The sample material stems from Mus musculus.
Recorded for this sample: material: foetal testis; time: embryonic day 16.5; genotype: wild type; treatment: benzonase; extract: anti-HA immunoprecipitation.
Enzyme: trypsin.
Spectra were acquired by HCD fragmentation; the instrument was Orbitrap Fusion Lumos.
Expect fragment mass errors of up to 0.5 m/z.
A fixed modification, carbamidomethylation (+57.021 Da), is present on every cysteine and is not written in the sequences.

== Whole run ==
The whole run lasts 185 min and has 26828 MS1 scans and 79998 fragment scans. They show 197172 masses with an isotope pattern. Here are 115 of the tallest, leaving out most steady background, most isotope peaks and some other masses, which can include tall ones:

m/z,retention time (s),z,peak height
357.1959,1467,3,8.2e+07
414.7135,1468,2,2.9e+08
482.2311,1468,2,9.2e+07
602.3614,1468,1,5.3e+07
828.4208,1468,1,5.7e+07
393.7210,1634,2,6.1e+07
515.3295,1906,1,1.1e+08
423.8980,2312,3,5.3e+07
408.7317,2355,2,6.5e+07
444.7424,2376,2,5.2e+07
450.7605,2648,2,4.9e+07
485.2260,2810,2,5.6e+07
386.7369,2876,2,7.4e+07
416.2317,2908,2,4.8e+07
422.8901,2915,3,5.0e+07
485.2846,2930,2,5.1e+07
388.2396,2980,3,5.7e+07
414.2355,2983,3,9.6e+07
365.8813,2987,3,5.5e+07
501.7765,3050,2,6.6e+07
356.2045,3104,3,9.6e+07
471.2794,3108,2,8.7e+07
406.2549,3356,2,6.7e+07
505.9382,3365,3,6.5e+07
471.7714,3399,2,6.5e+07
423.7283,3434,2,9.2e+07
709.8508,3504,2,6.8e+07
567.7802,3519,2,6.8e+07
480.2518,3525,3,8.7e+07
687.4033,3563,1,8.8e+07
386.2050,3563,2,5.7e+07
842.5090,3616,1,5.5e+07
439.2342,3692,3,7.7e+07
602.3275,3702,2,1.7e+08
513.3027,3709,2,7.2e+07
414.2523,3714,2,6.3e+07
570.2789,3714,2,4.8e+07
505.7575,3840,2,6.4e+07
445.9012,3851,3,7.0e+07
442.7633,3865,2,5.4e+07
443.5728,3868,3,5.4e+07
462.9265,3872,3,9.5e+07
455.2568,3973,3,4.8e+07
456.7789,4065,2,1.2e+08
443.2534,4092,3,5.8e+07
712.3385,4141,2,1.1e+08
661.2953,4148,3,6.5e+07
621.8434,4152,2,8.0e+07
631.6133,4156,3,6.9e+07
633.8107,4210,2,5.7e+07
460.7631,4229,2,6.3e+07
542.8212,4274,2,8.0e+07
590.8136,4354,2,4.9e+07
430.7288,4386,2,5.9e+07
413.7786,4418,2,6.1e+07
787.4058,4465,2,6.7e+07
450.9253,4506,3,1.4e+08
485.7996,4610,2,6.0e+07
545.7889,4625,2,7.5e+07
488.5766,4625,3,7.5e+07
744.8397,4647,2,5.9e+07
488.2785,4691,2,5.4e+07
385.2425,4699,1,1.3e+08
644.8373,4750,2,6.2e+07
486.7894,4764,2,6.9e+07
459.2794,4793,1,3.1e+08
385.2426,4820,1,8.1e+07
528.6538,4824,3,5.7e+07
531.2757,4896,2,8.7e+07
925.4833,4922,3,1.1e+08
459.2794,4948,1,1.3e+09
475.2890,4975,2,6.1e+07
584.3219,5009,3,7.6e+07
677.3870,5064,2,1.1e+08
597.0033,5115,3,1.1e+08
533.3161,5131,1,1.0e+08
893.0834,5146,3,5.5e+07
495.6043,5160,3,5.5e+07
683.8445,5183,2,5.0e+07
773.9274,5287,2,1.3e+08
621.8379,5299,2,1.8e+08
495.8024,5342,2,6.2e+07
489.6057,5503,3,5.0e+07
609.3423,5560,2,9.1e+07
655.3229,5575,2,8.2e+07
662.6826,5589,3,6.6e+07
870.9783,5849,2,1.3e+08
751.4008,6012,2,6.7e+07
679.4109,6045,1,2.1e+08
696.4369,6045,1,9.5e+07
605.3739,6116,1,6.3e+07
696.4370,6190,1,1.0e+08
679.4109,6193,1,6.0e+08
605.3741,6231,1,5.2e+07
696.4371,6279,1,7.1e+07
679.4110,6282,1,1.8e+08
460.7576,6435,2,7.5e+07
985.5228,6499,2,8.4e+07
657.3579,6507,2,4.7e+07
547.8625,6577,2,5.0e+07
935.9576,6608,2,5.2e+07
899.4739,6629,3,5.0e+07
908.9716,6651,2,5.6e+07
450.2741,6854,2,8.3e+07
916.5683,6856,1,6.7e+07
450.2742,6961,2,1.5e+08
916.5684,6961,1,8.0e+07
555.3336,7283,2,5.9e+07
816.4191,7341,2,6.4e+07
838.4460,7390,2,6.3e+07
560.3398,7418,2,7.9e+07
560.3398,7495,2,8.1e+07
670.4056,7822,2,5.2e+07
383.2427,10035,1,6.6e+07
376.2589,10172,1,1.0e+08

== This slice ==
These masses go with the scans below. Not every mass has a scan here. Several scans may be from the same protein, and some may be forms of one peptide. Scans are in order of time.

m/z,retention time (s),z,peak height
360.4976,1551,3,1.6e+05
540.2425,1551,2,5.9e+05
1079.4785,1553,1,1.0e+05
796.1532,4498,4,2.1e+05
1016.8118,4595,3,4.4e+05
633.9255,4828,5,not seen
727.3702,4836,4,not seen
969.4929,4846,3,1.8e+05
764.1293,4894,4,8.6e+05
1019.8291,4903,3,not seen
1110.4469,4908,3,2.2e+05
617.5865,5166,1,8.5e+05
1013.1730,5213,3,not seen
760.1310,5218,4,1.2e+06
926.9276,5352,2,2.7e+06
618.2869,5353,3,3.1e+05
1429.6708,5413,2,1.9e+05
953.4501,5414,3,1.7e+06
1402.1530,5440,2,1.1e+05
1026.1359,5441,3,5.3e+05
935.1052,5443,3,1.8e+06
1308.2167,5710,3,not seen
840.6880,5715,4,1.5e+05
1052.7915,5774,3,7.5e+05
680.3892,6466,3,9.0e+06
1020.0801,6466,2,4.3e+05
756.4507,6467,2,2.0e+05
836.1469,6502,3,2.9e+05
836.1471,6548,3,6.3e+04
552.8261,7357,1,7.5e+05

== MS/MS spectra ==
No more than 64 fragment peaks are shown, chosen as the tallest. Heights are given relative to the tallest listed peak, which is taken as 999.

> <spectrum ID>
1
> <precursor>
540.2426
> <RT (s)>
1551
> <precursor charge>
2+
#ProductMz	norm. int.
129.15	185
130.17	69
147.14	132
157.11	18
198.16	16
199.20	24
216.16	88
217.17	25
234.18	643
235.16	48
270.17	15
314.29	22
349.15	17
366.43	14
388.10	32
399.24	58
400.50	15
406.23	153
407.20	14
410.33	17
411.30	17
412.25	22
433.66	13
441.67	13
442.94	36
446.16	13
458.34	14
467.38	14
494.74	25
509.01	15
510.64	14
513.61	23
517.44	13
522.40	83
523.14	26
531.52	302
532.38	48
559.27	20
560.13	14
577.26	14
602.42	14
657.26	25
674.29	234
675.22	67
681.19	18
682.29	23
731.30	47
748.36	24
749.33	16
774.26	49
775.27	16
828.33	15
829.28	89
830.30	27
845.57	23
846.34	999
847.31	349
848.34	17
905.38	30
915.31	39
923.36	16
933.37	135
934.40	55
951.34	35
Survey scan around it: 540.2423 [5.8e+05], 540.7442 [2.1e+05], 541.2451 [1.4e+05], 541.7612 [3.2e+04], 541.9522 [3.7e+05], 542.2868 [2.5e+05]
Fragment annotation:
y1 +K 147.14
y2 +S 234.18
y4 +GD 406.23
b3 +RIE 399.24
b4 +C 559.27
b5 +D 674.29
b6 +G 731.30
b7 +D 846.34
b8 +S 933.37
y2-H2O 216.16
y4-H2O 388.10
b5-NH3 657.26
b7-NH3 829.28
b8-H2O 915.31
a1 or y1-H2O 129.15
p-H2O++ 531.52
y4 M+1 407.20
b5 M+1 675.22
b7-NH3 M+1 830.30
b7 M+1 847.31
b8 M+1 934.40
Call: RIECDGDSK
Confidence: 99%
From: TP53-binding protein 1 (Tp53bp1, P70399)

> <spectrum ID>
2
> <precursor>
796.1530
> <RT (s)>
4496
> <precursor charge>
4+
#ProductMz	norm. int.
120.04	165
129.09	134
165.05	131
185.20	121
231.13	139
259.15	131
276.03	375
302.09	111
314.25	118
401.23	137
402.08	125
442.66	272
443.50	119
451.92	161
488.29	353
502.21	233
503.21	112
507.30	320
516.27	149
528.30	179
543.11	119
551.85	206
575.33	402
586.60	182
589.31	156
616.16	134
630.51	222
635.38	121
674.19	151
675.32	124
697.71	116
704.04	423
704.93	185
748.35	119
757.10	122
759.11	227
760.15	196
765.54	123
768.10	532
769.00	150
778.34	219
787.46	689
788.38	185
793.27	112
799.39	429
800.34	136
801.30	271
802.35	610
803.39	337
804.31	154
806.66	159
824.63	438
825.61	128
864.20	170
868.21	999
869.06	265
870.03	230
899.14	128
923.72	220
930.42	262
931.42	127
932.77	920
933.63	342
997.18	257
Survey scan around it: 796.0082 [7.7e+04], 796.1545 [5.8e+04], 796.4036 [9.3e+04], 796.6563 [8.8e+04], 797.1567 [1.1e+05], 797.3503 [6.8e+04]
Fragment annotation:
y4 503.21
y7 +PTT 802.35
y8 +K 930.42
y11++ +SLE 630.51
y12++ +F 704.04
y15++ +SLQ 868.21
y16++ +E 932.77
y17++ +E 997.18
b2 +M[Oxidation]K 276.03
b4 +LV 488.29
b5 +S 575.33
b7 +PE 801.30
b7++ 401.23
b8++ +T 451.92
b9++ +E 516.27
b10++ +A 551.85
b14++ or y13++ 768.10
y14++ or b15++ 824.63
imm F 120.04
y7 M+1 803.39
y8 M+1 931.42
Call: M[Oxidation]KLVSPETEASEESLQFSLEKPTTAERK
Confidence: 99%
From: TP53-binding protein 1 (Tp53bp1, P70399)

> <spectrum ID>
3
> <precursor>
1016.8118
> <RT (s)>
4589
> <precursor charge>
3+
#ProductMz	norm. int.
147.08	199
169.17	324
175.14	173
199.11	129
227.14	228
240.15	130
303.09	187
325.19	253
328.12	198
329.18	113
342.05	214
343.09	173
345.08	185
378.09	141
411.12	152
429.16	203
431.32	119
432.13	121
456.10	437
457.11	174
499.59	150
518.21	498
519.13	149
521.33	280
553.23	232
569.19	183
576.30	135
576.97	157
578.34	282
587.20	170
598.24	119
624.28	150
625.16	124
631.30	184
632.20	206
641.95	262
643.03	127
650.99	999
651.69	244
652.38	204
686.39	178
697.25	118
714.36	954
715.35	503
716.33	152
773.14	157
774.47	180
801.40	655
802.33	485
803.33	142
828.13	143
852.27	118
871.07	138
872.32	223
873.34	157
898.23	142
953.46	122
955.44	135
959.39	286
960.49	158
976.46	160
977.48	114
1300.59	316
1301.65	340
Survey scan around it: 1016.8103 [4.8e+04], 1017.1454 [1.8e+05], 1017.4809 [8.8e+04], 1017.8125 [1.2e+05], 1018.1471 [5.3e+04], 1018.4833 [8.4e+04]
Fragment annotation:
y1 +R 175.14
y2 +Q 303.09
y3 +Q 431.32
y4 +S 518.21
y6 +PV 714.36
y7 +S 801.40
y8 +A 872.32
y9 +S 959.39
y12 +PED 1300.59
y12++ 650.99
y13++ +A 686.39
b2 +[Gln->pyro-Glu]-QS 199.11
b3 +E 328.12
b4 +Q 456.10
b5 +P 553.23
b6 +V 652.38
b9 +KPV 976.46
a6 624.28
b4 M+1 457.11
y4 M+1 519.13
y6 M+1 715.35
y8 M+1 873.34
y9 M+1 960.49
b9 M+1 977.48
Call: [Gln->pyro-Glu]-QSEQPVKPVGPVM[Oxidation]DDAAPEDSASPVSQQR
Confidence: 99%
From: TP53-binding protein 1 (Tp53bp1, P70399)

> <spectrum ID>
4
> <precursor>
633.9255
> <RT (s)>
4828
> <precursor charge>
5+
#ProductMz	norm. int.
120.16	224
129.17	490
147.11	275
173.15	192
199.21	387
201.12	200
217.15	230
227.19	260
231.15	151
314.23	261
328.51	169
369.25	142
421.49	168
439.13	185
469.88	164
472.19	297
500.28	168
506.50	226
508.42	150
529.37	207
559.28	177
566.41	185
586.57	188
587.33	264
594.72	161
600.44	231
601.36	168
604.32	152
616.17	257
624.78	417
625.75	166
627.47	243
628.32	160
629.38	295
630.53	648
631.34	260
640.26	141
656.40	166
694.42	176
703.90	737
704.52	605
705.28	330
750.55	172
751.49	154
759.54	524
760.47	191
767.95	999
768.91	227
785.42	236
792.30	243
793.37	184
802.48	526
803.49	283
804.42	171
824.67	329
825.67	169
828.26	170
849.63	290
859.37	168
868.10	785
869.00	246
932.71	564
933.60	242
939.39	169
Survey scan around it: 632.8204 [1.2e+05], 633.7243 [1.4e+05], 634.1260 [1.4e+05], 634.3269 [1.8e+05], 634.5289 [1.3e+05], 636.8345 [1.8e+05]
Relative to scan 2, this peptide measures about 15.99 Da lighter. Recurring here: that scan's y7, y12++, y15++ and y16++. Moved by the same mass, divided by the ion's charge: that scan's b4 to 472.19, b5 to 559.28, b7 to 785.42, b9++ to 508.42.
Fragment annotation:
y1 +K 147.11
y5 604.32
y7 +PT 802.48
y12++ 703.90
y13++ +Q 767.95
y14++ +L 824.67
y15++ +S 868.10
y16++ +E 932.71
b4 472.19
b5 +S 559.28
b6 +P 656.40
b7 +E 785.42
b9++ +TE 508.42
b14++ 759.54
y1-H2O 129.17
imm F 120.16
y7 M+1 803.49
Call: MKLVSPETEASEESLQFSLEKPTTAERK
Confidence: 99%
From: TP53-binding protein 1 (Tp53bp1, P70399)

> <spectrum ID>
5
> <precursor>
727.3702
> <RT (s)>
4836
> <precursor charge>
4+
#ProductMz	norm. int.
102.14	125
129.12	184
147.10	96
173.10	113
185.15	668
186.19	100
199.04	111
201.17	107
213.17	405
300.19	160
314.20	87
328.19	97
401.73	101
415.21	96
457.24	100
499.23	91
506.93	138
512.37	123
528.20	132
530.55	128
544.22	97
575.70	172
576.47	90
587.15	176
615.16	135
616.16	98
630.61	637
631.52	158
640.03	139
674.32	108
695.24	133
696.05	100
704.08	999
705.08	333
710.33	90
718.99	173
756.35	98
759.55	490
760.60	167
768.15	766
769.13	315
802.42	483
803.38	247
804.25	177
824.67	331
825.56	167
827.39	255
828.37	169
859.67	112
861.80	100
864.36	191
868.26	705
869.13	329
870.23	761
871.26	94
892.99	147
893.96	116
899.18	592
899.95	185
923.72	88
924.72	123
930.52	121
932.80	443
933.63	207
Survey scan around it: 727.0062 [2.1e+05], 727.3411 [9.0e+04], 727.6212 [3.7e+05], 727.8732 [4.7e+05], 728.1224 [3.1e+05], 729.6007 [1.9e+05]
Compared with scan 4, the neutral mass is about 259.14 Da lighter. Recurring here: that scan's y1, y7, y12++, y13++ and y16++. Moved by the same mass: that scan's b4 to 213.17 (b2 here), b5 to 300.19 (b3 here).
Fragment annotation:
y1 +K 147.10
y7 802.42
y7++ 401.73
y8 +K 930.52
y12++ 704.08
y13++ +Q 768.15
y16++ +ESL 932.80
y24+++ 899.18
b2 +LV 213.17
b3 +S 300.19
b7 756.35
b8 +A 827.39
b17++ 924.72
y1-H2O 129.12
y3-NH3 415.21
a2 185.15
y11++ or b12++ 630.61
y14++ or b15++ 824.67
y15++ or b16++ 868.26
y7 M+1 803.38
b8 M+1 828.37
Call: LVSPETEASEESLQFSLEKPTTAERK
Confidence: 99%
From: TP53-binding protein 1 (Tp53bp1, P70399)

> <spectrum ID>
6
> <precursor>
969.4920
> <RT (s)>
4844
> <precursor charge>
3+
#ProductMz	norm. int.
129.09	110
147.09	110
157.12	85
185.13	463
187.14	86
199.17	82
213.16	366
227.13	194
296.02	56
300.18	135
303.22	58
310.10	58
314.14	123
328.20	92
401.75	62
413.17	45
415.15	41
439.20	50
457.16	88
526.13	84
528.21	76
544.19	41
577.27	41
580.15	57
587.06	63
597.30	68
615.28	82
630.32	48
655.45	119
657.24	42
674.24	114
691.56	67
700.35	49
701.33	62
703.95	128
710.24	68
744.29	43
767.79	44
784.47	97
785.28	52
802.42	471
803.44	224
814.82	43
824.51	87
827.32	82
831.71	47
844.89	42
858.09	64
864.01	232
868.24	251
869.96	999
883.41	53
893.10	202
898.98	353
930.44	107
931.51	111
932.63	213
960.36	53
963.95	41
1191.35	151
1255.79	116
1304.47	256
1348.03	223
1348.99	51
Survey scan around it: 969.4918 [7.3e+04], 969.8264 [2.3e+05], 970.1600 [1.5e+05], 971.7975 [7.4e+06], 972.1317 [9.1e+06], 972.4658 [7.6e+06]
The same neutral mass as scan 5, at another charge and at about the same time. The peaks in common include scan 5's y1, y7, y7++, y8, y12++, y13++, y16++ and y24+++.
Fragment annotation:
y1 +K 147.09
y2 +R 303.22
y7 802.42
y7++ 401.75
y8 +K 930.44
y12++ 703.95
y13++ +Q 767.79
y16++ +ESL 932.63
y21++ 1191.35
y22++ +E 1255.79
y23++ +P 1304.47
y23+++ 869.96
y24++ +S 1348.03
y24+++ 898.98
b2 +LV 213.16
b3 +S 300.18
b4++ +P 199.17
b5 +E 526.13
b6++ +T 314.14
b8 +EA 827.32
y1-H2O 129.09
y3-NH3 415.15
y7-H2O 784.47
a2 185.13
b15++ or y14++ 824.51
y15++ or b16++ 868.24
y7-H2O M+1 785.28
y7 M+1 803.44
Call: LVSPETEASEESLQFSLEKPTTAERK
Confidence: 99%
From: TP53-binding protein 1 (Tp53bp1, P70399)

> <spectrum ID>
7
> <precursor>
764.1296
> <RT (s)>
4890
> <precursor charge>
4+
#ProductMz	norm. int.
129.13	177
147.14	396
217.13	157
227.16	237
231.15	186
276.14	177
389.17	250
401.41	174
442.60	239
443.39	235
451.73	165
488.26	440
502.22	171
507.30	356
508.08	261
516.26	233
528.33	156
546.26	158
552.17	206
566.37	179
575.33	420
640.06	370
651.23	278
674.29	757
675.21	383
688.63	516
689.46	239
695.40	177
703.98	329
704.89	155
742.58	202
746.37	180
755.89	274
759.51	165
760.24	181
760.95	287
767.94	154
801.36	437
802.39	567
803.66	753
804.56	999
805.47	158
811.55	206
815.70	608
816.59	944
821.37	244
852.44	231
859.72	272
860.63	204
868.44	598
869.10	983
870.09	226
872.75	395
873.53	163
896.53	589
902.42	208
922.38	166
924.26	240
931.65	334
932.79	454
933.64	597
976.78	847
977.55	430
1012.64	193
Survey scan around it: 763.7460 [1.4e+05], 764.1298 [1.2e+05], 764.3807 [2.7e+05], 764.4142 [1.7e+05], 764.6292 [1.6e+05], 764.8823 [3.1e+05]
Relative to scan 2, this peptide measures about 128.09 Da lighter. Shared peaks include scan 2's b2, b4, b5, b7, b7++, b8++ and b9++. Shifted by that mass, divided by the ion's charge: scan 2's y7 to 674.29 (y6 here), y8 to 802.39 (y7 here), y11++ to 566.37 (y10++ here), y15++ to 803.66 (y14++ here), y16++ to 868.44 (y15++ here).
Fragment annotation:
y6 674.29
y7 +K 802.39
y10++ +SLE 566.37
y12++ +QF 703.98
y14++ +SL 803.66
y15++ +E 868.44
y16++ +E 932.79
y17++ +S 976.78
b2 +M[Oxidation]K 276.14
b3 +L 389.17
b4 +V 488.26
b5 +S 575.33
b7 +PE 801.36
b7++ 401.41
b8 +T 902.42
b8++ 451.73
b9++ +E 516.26
b14++ 767.94
y6 M+1 675.21
Call: M[Oxidation]KLVSPETEASEESLQFSLEKPTTAER
Confidence: 99%
From: TP53-binding protein 1 (Tp53bp1, P70399)

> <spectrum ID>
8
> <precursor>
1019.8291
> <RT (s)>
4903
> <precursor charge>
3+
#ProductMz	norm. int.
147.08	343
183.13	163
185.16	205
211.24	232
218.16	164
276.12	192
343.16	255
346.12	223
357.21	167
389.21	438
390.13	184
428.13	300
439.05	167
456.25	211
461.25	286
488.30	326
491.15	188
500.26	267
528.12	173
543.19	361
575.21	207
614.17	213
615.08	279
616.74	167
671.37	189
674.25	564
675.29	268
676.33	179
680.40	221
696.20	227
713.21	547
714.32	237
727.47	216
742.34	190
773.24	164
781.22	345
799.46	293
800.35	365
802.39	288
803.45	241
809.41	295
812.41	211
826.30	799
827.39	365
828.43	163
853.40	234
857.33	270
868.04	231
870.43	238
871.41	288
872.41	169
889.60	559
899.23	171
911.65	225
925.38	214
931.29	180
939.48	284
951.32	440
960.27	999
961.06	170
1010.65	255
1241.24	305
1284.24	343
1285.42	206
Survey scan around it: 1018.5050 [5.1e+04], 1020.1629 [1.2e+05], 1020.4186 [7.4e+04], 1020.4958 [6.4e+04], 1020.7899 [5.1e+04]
Fragment annotation:
y1 +K 147.08
y2 +A 218.16
y3 +K 346.12
y4 +D 461.25
y7 +QNV 802.39
y8 +S 889.60
y10++ +EM 575.21
y15++ 868.04
y16++ +S 911.65
y17++ +P 960.27
b2 +LP 211.24
b8 826.30
b9 +L 939.48
y8-H2O 871.41
a2 183.13
a5 456.25
y6 or y18+++ 674.25
y18++ or b19-H2O++ 1010.65
b8 M+1 827.39
Call: LPADSENVLVTPSQDDQVEMSQNVDKAK
Confidence: 99%
From: TP53-binding protein 1 (Tp53bp1, P70399)

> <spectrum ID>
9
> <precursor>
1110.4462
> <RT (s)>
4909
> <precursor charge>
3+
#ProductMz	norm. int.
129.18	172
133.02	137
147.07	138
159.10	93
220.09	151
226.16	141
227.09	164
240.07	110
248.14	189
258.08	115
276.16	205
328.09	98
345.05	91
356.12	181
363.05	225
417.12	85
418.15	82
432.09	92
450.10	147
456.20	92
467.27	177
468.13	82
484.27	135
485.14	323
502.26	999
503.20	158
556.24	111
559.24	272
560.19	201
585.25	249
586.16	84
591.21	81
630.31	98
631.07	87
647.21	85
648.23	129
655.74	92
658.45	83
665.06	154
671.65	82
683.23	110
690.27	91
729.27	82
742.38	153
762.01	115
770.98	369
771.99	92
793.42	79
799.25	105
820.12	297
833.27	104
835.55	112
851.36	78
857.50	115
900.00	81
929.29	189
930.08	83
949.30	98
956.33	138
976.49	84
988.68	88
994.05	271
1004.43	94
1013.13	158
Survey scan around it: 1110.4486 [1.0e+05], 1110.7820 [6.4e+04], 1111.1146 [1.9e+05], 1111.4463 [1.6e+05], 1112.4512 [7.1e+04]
Fragment annotation:
y1 +K 147.07
y2 +E 276.16
y4 +PE 502.26
y5 +T[Phospho] 683.23
y7++ +LD 456.20
y10++ +ENR 655.74
b2 +CS 248.14
b3 +D 363.05
b4 +S 450.10
b7 +QSW 851.36
y2-H2O 258.08
y5-H3PO4 585.25
y13-H3PO4++ 770.98
y14-H3PO4++ 835.55
y15-H3PO4++ 900.00
b3-H2O 345.05
b4-H2O 432.09
b6-H2O 647.21
b7-H2O 833.27
a1 133.02
a2 220.09
y8-H3PO4++ or y4-NH3 485.14
imm W 159.10
y4 M+1 503.20
y5-H3PO4 M+1 586.16
Call: CSDSQSWEGVAPEEEPCAENRLDT[Phospho]PEEK
Confidence: 98%
From: TP53-binding protein 1 (Tp53bp1, P70399)

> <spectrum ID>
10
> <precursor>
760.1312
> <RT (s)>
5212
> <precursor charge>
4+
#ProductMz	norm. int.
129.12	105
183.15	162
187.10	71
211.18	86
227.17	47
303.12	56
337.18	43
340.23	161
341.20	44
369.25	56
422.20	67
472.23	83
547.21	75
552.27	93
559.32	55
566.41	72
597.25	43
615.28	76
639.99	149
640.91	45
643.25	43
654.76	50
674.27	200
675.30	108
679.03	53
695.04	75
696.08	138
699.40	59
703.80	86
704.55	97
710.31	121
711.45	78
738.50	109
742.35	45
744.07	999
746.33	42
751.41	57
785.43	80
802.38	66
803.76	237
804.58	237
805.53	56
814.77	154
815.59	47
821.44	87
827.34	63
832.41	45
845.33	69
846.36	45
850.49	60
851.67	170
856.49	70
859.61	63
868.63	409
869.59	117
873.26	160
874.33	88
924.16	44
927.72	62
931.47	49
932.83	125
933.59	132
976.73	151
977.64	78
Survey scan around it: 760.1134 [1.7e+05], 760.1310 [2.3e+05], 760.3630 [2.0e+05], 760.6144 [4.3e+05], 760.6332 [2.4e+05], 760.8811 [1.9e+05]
Against scan 7, the neutral mass is about 15.99 Da lighter. Shared peaks include scan 7's y6, y7, y12++, y14++, y15++, y16++ and y17++. Shifted by that mass: that scan's b4 to 472.23.
Fragment annotation:
y6 674.27
y7 +K 802.38
y8 +E 931.47
y11++ +FSL 639.99
y12++ +Q 703.80
y14++ +SL 803.76
y15++ +E 868.63
y16++ +E 932.83
y17++ +S 976.73
b4 472.23
y6 M+1 675.30
Call: MKLVSPETEASEESLQFSLEKPTTAER
Confidence: 99%
From: TP53-binding protein 1 (Tp53bp1, P70399)

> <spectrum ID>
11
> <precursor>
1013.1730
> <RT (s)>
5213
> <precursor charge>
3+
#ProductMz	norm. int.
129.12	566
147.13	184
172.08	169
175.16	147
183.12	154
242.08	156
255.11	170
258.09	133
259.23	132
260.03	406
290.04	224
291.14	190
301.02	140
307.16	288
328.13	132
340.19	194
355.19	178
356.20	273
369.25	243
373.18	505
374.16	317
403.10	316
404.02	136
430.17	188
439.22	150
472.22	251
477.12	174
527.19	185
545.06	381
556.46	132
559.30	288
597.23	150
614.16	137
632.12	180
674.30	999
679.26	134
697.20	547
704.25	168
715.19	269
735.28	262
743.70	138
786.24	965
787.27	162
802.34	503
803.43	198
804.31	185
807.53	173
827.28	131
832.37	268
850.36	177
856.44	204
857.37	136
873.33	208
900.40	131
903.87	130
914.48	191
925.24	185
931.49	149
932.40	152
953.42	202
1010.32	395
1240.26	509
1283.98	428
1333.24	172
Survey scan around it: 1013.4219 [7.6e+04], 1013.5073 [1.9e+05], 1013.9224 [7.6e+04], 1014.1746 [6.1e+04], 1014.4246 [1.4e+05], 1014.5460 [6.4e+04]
Same neutral mass as scan 10, in a different charge state and at about the same time. The peaks in common include that scan's b4, y6, y7 and y8.
Fragment annotation:
y1 +R 175.16
y6 674.30
y7 +K 802.34
y8 +E 931.49
y22++ 1240.26
y22+++ 827.28
y23++ +S 1283.98
y24++ +V 1333.24
b2 +MK 260.03
b3 +L 373.18
b4 +V 472.22
b5 +S 559.30
b2-H2O 242.08
b3-H2O 355.19
b3-NH3 356.20
b15-H2O++ 807.53
y7 M+1 803.43
Call: MKLVSPETEASEESLQFSLEKPTTAER
Confidence: 90%
From: TP53-binding protein 1 (Tp53bp1, P70399)

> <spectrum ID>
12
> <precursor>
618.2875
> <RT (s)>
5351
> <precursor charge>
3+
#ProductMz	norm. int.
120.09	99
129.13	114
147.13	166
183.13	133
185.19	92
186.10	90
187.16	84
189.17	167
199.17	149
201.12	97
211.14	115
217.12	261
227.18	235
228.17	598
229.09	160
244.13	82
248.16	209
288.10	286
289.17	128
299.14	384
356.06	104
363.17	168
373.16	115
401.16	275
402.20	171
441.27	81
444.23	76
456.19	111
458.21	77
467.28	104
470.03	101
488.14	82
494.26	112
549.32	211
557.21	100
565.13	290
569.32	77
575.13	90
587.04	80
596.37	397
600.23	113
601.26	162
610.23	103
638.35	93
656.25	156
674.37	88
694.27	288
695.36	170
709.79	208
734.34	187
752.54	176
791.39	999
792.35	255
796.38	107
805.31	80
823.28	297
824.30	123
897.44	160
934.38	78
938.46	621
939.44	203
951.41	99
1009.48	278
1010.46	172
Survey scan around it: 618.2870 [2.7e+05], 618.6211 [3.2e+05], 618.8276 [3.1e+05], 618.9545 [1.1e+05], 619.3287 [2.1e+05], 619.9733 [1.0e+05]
Fragment annotation:
y1 +K 147.13
y2 +T 248.16
y3 +D 363.17
y4 +M 494.26
y5 +A 565.13
y6 +E 694.27
y7 +E 823.28
y8 +Q 951.41
b2 +SE 217.12
b3 +A 288.10
b4 +L 401.16
b5 +S 488.14
y7-H2O 805.31
y8-NH3 934.38
b6-H2O 557.21
a4 373.16
b7 or y12-H2O++ 674.37
y6 M+1 695.36
y7 M+1 824.30
Call: SEALSSVLDQEEAMDTK
Confidence: 99%
From: TP53-binding protein 1 (Tp53bp1, P70399)

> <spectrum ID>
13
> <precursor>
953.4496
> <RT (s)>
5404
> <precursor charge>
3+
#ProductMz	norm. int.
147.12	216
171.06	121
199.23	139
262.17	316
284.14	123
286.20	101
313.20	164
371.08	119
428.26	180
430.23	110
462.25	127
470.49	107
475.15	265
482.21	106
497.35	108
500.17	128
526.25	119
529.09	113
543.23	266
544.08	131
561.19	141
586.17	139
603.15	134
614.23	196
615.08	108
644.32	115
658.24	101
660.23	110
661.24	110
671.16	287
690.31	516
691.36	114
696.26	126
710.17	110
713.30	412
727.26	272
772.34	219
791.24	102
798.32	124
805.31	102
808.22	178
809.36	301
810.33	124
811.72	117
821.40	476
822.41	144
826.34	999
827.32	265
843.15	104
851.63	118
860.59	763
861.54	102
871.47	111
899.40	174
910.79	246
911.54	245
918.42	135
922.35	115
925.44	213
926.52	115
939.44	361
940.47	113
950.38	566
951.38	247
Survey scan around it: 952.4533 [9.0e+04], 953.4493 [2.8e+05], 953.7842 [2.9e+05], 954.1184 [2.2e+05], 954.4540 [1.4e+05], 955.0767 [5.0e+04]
Compared with scan 8, the neutral mass is about 199.14 Da lighter. Recurring here: scan 8's b8, b9 and y1. Shifted by that mass, divided by the ion's charge: scan 8's y4 to 262.17 (y2 here), y7 to 603.15 (y5 here), y8 to 690.31 (y6 here), y17++ to 860.59 (y15++ here).
Fragment annotation:
y1 +K 147.12
y2 +D 262.17
y4 +NV 475.15
y5 +Q 603.15
y6 +S 690.31
y7 +M 821.40
y8 +E 950.38
y15++ 860.59
y16++ +T 910.79
b7 727.26
b8 +V 826.34
b9 +L 939.44
b8-NH3 809.36
a8 798.32
y6 M+1 691.36
b8-NH3 M+1 810.33
y7 M+1 822.41
b8 M+1 827.32
b9 M+1 940.47
y8 M+1 951.38
Call: LPADSENVLVTPSQDDQVEMSQNVDK
Confidence: 99%
From: TP53-binding protein 1 (Tp53bp1, P70399)

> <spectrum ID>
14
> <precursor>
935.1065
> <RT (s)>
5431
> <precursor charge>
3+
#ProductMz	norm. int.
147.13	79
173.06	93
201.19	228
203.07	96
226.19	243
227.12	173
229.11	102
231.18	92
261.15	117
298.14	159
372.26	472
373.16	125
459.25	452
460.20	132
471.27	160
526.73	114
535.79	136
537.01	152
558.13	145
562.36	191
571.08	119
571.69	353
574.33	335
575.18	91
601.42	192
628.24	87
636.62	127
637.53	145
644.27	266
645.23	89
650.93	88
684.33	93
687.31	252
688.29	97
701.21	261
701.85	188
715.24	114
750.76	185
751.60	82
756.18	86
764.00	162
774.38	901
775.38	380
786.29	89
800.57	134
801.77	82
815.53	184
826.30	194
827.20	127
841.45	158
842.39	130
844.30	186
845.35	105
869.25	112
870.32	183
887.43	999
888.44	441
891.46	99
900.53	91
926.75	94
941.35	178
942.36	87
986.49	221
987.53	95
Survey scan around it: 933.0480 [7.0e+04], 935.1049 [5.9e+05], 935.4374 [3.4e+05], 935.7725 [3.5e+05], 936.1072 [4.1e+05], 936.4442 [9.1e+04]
Fragment annotation:
y1 +K 147.13
y3 +PQ 372.26
y4 +S 459.25
y5 +D 574.33
y6 +I 687.31
y7 +S 774.38
y8 +I 887.43
y9 +V 986.49
b3 +EAP 298.14
b6 +KEE 684.33
b7 +C 844.30
b8 +P 941.35
b8++ 471.27
b9++ +E 535.79
b10++ +A 571.69
b12++ +ME 701.21
b13++ +V 750.76
b14++ +E 815.53
b7-H2O 826.30
b16-H2O++ 900.53
a2 173.06
y3 M+1 373.16
y4 M+1 460.20
y5 M+1 575.18
y6 M+1 688.29
y7 M+1 775.38
b7-H2O M+1 827.20
b7 M+1 845.35
y8 M+1 888.44
b8 M+1 942.36
y9 M+1 987.53
Call: EAPKEECPEAMEVETSVISIDSPQK
Confidence: 99%
From: TP53-binding protein 1 (Tp53bp1, P70399)

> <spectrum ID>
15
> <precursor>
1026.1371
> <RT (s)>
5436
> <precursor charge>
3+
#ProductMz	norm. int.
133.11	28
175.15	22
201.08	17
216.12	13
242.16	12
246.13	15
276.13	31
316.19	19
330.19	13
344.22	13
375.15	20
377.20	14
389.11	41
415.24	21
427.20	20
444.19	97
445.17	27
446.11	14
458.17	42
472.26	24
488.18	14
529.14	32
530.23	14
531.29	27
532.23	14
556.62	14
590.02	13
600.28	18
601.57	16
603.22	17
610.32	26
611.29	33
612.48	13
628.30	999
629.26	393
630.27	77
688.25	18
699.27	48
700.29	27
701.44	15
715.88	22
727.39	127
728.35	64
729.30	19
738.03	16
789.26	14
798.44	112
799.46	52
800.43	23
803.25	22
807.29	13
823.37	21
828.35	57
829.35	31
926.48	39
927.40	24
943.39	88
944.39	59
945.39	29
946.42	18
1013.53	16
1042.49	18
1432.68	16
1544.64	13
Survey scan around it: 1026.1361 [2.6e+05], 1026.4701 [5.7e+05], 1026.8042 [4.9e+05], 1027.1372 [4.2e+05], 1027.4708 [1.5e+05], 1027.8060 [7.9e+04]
Fragment annotation:
y1 +R 175.15
y2 +T 276.13
y4 +PA 444.19
y5 +S 531.29
y7 +VP 727.39
y8 +A 798.44
y9 +Q 926.48
b4 458.17
b5 +A 529.14
b7 +VA 699.27
b8 +E 828.35
b9 +D 943.39
b9++ 472.26
b10 +V 1042.49
b13++ +CID 715.88
y4-NH3 427.20
y6 or b6 628.30
y4 M+1 445.17
b5 M+1 530.23
b7 M+1 700.29
y7 M+1 728.35
y8 M+1 799.46
b8 M+1 829.35
y9 M+1 927.40
b9 M+1 944.39
Call: GREDAVAEDVCIDLTCDSGSQAVPSPATR
Confidence: 99%
From: TP53-binding protein 1 (Tp53bp1, P70399)

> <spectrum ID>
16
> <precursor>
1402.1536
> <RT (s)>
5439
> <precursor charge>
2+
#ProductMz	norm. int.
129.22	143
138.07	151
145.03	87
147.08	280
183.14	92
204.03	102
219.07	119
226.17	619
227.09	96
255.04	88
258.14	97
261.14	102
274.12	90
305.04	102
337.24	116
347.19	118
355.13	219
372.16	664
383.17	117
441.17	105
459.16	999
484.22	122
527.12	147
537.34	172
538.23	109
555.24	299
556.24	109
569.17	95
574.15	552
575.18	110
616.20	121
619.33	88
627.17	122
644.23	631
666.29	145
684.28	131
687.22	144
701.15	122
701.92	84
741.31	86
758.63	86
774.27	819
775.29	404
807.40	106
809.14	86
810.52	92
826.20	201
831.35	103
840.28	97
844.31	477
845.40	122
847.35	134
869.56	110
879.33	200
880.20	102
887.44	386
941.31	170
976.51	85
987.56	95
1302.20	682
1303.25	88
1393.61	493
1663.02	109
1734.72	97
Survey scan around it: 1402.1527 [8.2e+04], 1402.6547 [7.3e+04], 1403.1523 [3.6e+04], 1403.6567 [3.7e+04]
Same neutral mass as scan 14, in a different charge state and at about the same time. The peaks in common include that scan's b8, y1, y3, y4, y5, y6, y7 and y8.
Fragment annotation:
y1 +K 147.08
y3 +PQ 372.16
y4 +S 459.16
y5 +D 574.15
y6 +I 687.22
y7 +S 774.27
y8 +I 887.44
y23++ 1302.20
b5 555.24
b6 +E 684.28
b7 +C 844.31
b8 +P 941.31
y2-NH3 258.14
y3-NH3 355.13
y4-H2O 441.17
b2-H2O 183.14
b5-H2O 537.34
b6-H2O 666.29
b7-H2O 826.20
y5 M+1 575.18
y7 M+1 775.29
b7 M+1 845.40
Call: EAPKEECPEAMEVETSVISIDSPQK
Confidence: 99%
From: TP53-binding protein 1 (Tp53bp1, P70399)

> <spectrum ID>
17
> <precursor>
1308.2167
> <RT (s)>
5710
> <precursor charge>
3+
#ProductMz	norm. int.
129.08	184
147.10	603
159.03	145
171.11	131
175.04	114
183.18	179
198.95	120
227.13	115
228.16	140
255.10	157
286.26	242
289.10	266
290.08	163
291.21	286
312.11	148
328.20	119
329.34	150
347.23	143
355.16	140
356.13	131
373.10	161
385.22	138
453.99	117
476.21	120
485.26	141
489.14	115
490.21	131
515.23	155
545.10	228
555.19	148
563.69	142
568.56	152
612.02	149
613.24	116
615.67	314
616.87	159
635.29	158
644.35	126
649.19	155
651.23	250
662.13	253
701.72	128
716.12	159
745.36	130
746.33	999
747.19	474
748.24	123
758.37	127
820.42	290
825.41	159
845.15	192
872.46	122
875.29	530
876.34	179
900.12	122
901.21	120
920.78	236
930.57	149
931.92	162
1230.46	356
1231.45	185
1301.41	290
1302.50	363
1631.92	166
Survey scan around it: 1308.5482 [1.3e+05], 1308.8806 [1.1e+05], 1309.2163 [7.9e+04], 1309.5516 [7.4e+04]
Fragment annotation:
y1 +R 175.04
y2 +N 289.10
y4 +AE 489.14
y5 +C 649.19
y6 +P 746.33
y7 +E 875.29
y10 +PEE 1230.46
y10++ 615.67
y11 +A 1301.41
y11++ 651.23
y16++ 930.57
y24+++ 931.92
b4 373.10
b6 +CE 662.13
b8 +PL 872.46
b4-H2O 355.16
b5-H2O 515.23
imm W 159.03
y6 M+1 747.19
y7 M+1 876.34
y10 M+1 1231.45
Call: ADVSCEPLEEVEKCSDSQSWEGVAPEEEPCAENR
Confidence: 90%
From: TP53-binding protein 1 (Tp53bp1, P70399)

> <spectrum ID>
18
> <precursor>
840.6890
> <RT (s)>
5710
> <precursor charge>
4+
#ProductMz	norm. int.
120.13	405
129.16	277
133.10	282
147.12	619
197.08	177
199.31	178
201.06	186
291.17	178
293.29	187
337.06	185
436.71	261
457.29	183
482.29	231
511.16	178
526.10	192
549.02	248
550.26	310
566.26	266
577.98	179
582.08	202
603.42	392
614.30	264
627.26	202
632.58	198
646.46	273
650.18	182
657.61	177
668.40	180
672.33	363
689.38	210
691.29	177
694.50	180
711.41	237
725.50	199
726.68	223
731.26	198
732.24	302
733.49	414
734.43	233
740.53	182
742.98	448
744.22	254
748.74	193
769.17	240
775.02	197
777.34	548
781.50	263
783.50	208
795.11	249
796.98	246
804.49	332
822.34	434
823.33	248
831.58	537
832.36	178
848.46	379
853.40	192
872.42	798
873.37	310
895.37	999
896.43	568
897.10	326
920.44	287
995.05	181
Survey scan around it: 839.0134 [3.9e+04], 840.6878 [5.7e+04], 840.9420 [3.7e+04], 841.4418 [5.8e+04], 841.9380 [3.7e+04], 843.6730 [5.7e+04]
Fragment annotation:
y1 +K 147.12
y5 603.42
y6 +E 732.24
y7 +Y 895.37
b7 672.33
b9 +AE 872.42
b9++ 436.71
b20++ 995.05
imm F 120.13
b9 M+1 873.37
Call: KNGSTAIAEPVASLQKPVPVFGCIYEAQQEK
Confidence: 90%
From: TP53-binding protein 1 (Tp53bp1, P70399)

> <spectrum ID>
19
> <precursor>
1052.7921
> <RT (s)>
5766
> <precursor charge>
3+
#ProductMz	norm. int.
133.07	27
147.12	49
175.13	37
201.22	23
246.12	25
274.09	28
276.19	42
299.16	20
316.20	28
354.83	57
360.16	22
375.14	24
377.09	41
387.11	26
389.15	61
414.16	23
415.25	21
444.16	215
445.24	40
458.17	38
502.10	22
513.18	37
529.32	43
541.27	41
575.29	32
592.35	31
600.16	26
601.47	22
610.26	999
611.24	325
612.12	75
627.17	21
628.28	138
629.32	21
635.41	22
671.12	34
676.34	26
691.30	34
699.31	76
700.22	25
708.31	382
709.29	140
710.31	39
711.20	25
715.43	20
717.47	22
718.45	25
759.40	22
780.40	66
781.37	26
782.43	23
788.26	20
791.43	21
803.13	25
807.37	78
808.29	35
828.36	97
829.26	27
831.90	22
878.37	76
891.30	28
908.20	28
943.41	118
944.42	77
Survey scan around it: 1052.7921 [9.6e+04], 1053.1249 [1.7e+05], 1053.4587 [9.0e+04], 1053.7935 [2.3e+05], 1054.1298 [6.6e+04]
Fragment annotation: -
Call: unassigned

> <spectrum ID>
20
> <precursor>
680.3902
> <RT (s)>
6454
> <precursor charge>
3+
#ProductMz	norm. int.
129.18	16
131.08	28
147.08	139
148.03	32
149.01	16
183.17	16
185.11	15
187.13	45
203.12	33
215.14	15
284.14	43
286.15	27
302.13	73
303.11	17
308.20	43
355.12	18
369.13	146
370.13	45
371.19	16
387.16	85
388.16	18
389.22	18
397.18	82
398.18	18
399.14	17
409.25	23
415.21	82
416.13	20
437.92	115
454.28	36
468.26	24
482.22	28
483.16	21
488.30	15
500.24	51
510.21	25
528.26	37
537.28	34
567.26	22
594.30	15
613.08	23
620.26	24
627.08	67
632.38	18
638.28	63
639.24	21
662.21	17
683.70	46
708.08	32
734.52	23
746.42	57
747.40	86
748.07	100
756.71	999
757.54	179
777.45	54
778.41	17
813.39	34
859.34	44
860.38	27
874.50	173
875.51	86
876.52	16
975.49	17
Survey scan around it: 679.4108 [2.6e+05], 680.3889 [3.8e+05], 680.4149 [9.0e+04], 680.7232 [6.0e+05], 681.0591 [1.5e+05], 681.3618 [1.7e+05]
Fragment annotation:
y1 +K 147.08
y4 +GHL 454.28
y5 +I 567.26
y7 +PL 777.45
y8 +P 874.50
y8++ 437.92
y14++ 708.08
y15++ +P 756.71
b2 +EG 187.13
b3 +D 302.13
b4 +I 415.21
b5 +I 528.26
y15-H2O++ 747.40
b5-H2O 510.21
a4 387.16
a5 500.24
y3 or b4-H2O 397.18
b4 M+1 416.13
y7 M+1 778.41
y8 M+1 875.51
Call: EGDIIPPLTGATPPLIGHLK
Confidence: 99%
From: TP53-binding protein 1 (Tp53bp1, P70399)

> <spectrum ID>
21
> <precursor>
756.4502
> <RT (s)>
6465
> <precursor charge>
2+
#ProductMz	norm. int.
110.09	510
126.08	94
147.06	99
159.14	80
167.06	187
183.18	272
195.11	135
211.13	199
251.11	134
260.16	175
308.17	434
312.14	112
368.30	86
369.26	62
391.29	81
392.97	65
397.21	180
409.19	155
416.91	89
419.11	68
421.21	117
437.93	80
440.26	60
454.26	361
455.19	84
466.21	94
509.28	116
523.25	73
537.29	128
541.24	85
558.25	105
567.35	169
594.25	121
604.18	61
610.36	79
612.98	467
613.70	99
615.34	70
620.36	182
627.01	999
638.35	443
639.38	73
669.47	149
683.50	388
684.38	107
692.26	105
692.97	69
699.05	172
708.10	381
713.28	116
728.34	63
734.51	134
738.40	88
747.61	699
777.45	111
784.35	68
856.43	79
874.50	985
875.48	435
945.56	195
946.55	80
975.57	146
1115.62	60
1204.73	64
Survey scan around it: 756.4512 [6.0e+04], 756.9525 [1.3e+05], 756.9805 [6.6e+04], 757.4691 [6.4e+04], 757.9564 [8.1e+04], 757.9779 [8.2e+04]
Compared with scan 20, this peptide measures about 527.26 Da lighter. The two peak together, so the shorter may have broken off the longer in the ion source. Recurring here: scan 20's y1, y4, y5, y7, y8, y8++ and y14++.
Fragment annotation:
y1 +K 147.06
y2 +L 260.16
y3 +H 397.21
y4 +G 454.26
y5 +I 567.35
y7 +PL 777.45
y8 +P 874.50
y8++ 437.93
y9 +T 975.57
y12 +TGA 1204.73
y14++ +PL 708.10
b2 +PP 195.11
b3 +L 308.17
b4 +T 409.19
b5 +G 466.21
b6 +A 537.29
b7 +T 638.35
b10 +PPL 945.56
b12 +IG 1115.62
b13++ +H 627.01
b14++ +L 683.50
y8-H2O 856.43
y14-H2O++ 699.05
b4-H2O 391.29
b7-H2O 620.36
a2 167.06
a6 509.28
a7 610.36
p-H2O++ 747.61
imm H 110.09
y4 M+1 455.19
b7 M+1 639.38
y8 M+1 875.48
b10 M+1 946.55
Call: PPLTGATPPLIGHLK
Confidence: 99%
From: TP53-binding protein 1 (Tp53bp1, P70399)

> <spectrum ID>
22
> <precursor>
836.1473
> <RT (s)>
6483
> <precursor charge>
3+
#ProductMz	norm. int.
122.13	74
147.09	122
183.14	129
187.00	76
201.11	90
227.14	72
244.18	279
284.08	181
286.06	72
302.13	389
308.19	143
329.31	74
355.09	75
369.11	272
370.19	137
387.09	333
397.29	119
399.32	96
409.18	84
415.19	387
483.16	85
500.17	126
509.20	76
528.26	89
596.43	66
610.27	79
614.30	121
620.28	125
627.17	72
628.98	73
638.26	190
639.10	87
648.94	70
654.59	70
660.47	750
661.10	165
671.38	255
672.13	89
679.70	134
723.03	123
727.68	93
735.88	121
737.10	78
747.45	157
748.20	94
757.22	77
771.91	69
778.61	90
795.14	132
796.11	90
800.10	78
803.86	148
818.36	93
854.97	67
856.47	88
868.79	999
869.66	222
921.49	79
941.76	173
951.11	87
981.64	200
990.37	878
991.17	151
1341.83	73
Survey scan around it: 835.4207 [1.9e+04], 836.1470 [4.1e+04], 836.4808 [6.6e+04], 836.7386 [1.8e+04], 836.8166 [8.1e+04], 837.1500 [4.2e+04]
Against scan 20, the neutral mass is about 467.27 Da heavier. Shared peaks include that scan's b2, b3, b4, b5 and y1. Moved by the same mass, divided by the ion's charge: scan 20's y4 to 921.49 (y8 here), y8 to 1341.83 (y12 here), y14++ to 941.76 (y18++ here), y15++ to 990.37 (y19++ here).
Fragment annotation:
y1 +K 147.09
y2 +P 244.18
y5 +KLE 614.30
y6 +L 727.68
y8 +GH 921.49
y12 1341.83
y18++ 941.76
y19++ +P 990.37
y19+++ 660.47
y21+++ +II 735.88
b2 +EG 187.00
b3 +D 302.13
b4 +I 415.19
b5 +I 528.26
y2-NH3 227.14
y5-H2O 596.43
b3-H2O 284.08
b4-H2O 397.29
y12++ or b14-H2O++ 671.38
Call: EGDIIPPLTGATPPLIGHLKLEPK
Confidence: 99%
From: TP53-binding protein 1 (Tp53bp1, P70399)

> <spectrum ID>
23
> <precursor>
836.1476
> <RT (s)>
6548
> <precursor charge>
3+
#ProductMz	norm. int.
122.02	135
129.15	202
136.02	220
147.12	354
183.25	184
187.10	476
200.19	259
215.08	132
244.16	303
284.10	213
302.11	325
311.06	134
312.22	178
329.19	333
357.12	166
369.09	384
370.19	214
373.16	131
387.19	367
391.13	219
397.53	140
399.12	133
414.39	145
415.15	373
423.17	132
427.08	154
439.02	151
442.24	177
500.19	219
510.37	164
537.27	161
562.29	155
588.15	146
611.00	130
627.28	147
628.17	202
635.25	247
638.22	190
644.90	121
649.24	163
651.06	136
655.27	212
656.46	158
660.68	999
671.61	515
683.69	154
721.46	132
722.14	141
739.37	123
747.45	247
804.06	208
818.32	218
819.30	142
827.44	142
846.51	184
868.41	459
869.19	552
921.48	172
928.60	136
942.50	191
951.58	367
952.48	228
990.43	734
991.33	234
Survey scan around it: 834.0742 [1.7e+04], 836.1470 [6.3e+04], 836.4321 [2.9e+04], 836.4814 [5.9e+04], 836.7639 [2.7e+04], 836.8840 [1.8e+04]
The same precursor as scan 22. Shared peaks include scan 22's b2, b3, b4, y1, y2, y8, y19++ and y19+++.
Fragment annotation:
y1 +K 147.12
y2 +P 244.16
y3 +E 373.16
y8 921.48
y12++ 671.61
y13++ +T 722.14
y19++ 990.43
y19+++ 660.68
b2 +EG 187.10
b3 +D 302.11
b4 +I 415.15
y1-H2O 129.15
y7-H2O 846.51
b3-H2O 284.10
a4 387.19
Call: EGDIIPPLTGATPPLIGHLKLEPK
Confidence: 90%
From: TP53-binding protein 1 (Tp53bp1, P70399)

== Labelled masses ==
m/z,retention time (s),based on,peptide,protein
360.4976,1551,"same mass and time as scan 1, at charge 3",RIECDGDSK,Tp53bp1
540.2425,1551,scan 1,RIECDGDSK,Tp53bp1
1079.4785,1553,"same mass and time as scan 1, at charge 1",RIECDGDSK,Tp53bp1
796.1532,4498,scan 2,M[Oxidation]KLVSPETEASEESLQFSLEKPTTAERK,Tp53bp1
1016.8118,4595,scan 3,[Gln->pyro-Glu]-QSEQPVKPVGPVM[Oxidation]DDAAPEDSASPVSQQR,Tp53bp1
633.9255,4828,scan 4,MKLVSPETEASEESLQFSLEKPTTAERK,Tp53bp1
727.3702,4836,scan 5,LVSPETEASEESLQFSLEKPTTAERK,Tp53bp1
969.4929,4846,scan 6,LVSPETEASEESLQFSLEKPTTAERK,Tp53bp1
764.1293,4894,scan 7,M[Oxidation]KLVSPETEASEESLQFSLEKPTTAER,Tp53bp1
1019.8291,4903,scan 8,LPADSENVLVTPSQDDQVEMSQNVDKAK,Tp53bp1
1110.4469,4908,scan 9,CSDSQSWEGVAPEEEPCAENRLDT[Phospho]PEEK,Tp53bp1
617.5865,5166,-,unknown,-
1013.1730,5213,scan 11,MKLVSPETEASEESLQFSLEKPTTAER,Tp53bp1
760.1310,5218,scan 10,MKLVSPETEASEESLQFSLEKPTTAER,Tp53bp1
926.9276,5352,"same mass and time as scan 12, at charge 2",SEALSSVLDQEEAMDTK,Tp53bp1
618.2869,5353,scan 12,SEALSSVLDQEEAMDTK,Tp53bp1
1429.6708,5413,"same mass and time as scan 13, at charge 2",LPADSENVLVTPSQDDQVEMSQNVDK,Tp53bp1
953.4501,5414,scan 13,LPADSENVLVTPSQDDQVEMSQNVDK,Tp53bp1
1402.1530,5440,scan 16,EAPKEECPEAMEVETSVISIDSPQK,Tp53bp1
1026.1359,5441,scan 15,GREDAVAEDVCIDLTCDSGSQAVPSPATR,Tp53bp1
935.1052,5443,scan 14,EAPKEECPEAMEVETSVISIDSPQK,Tp53bp1
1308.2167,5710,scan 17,ADVSCEPLEEVEKCSDSQSWEGVAPEEEPCAENR,Tp53bp1
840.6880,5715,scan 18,KNGSTAIAEPVASLQKPVPVFGCIYEAQQEK,Tp53bp1
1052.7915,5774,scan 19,unknown,-
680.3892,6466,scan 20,EGDIIPPLTGATPPLIGHLK,Tp53bp1
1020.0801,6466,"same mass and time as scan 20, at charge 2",EGDIIPPLTGATPPLIGHLK,Tp53bp1
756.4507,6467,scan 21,PPLTGATPPLIGHLK,Tp53bp1
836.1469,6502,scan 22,EGDIIPPLTGATPPLIGHLKLEPK,Tp53bp1
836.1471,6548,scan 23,EGDIIPPLTGATPPLIGHLKLEPK,Tp53bp1
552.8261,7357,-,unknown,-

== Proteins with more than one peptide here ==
- Scans 1, 2, 3, 4, 5, 6, 7, 8, 9, 10, 11, 12, 13, 14, 15, 16, 17, 18, 20, 21, 22 and 23: 16 peptides of TP53-binding protein 1 (Tp53bp1, P70399). These scans cover residues 559-586, 598-643, 698-722, 760-809, 901-924, 979-1036 and 1074-1102 of its 1969 residues.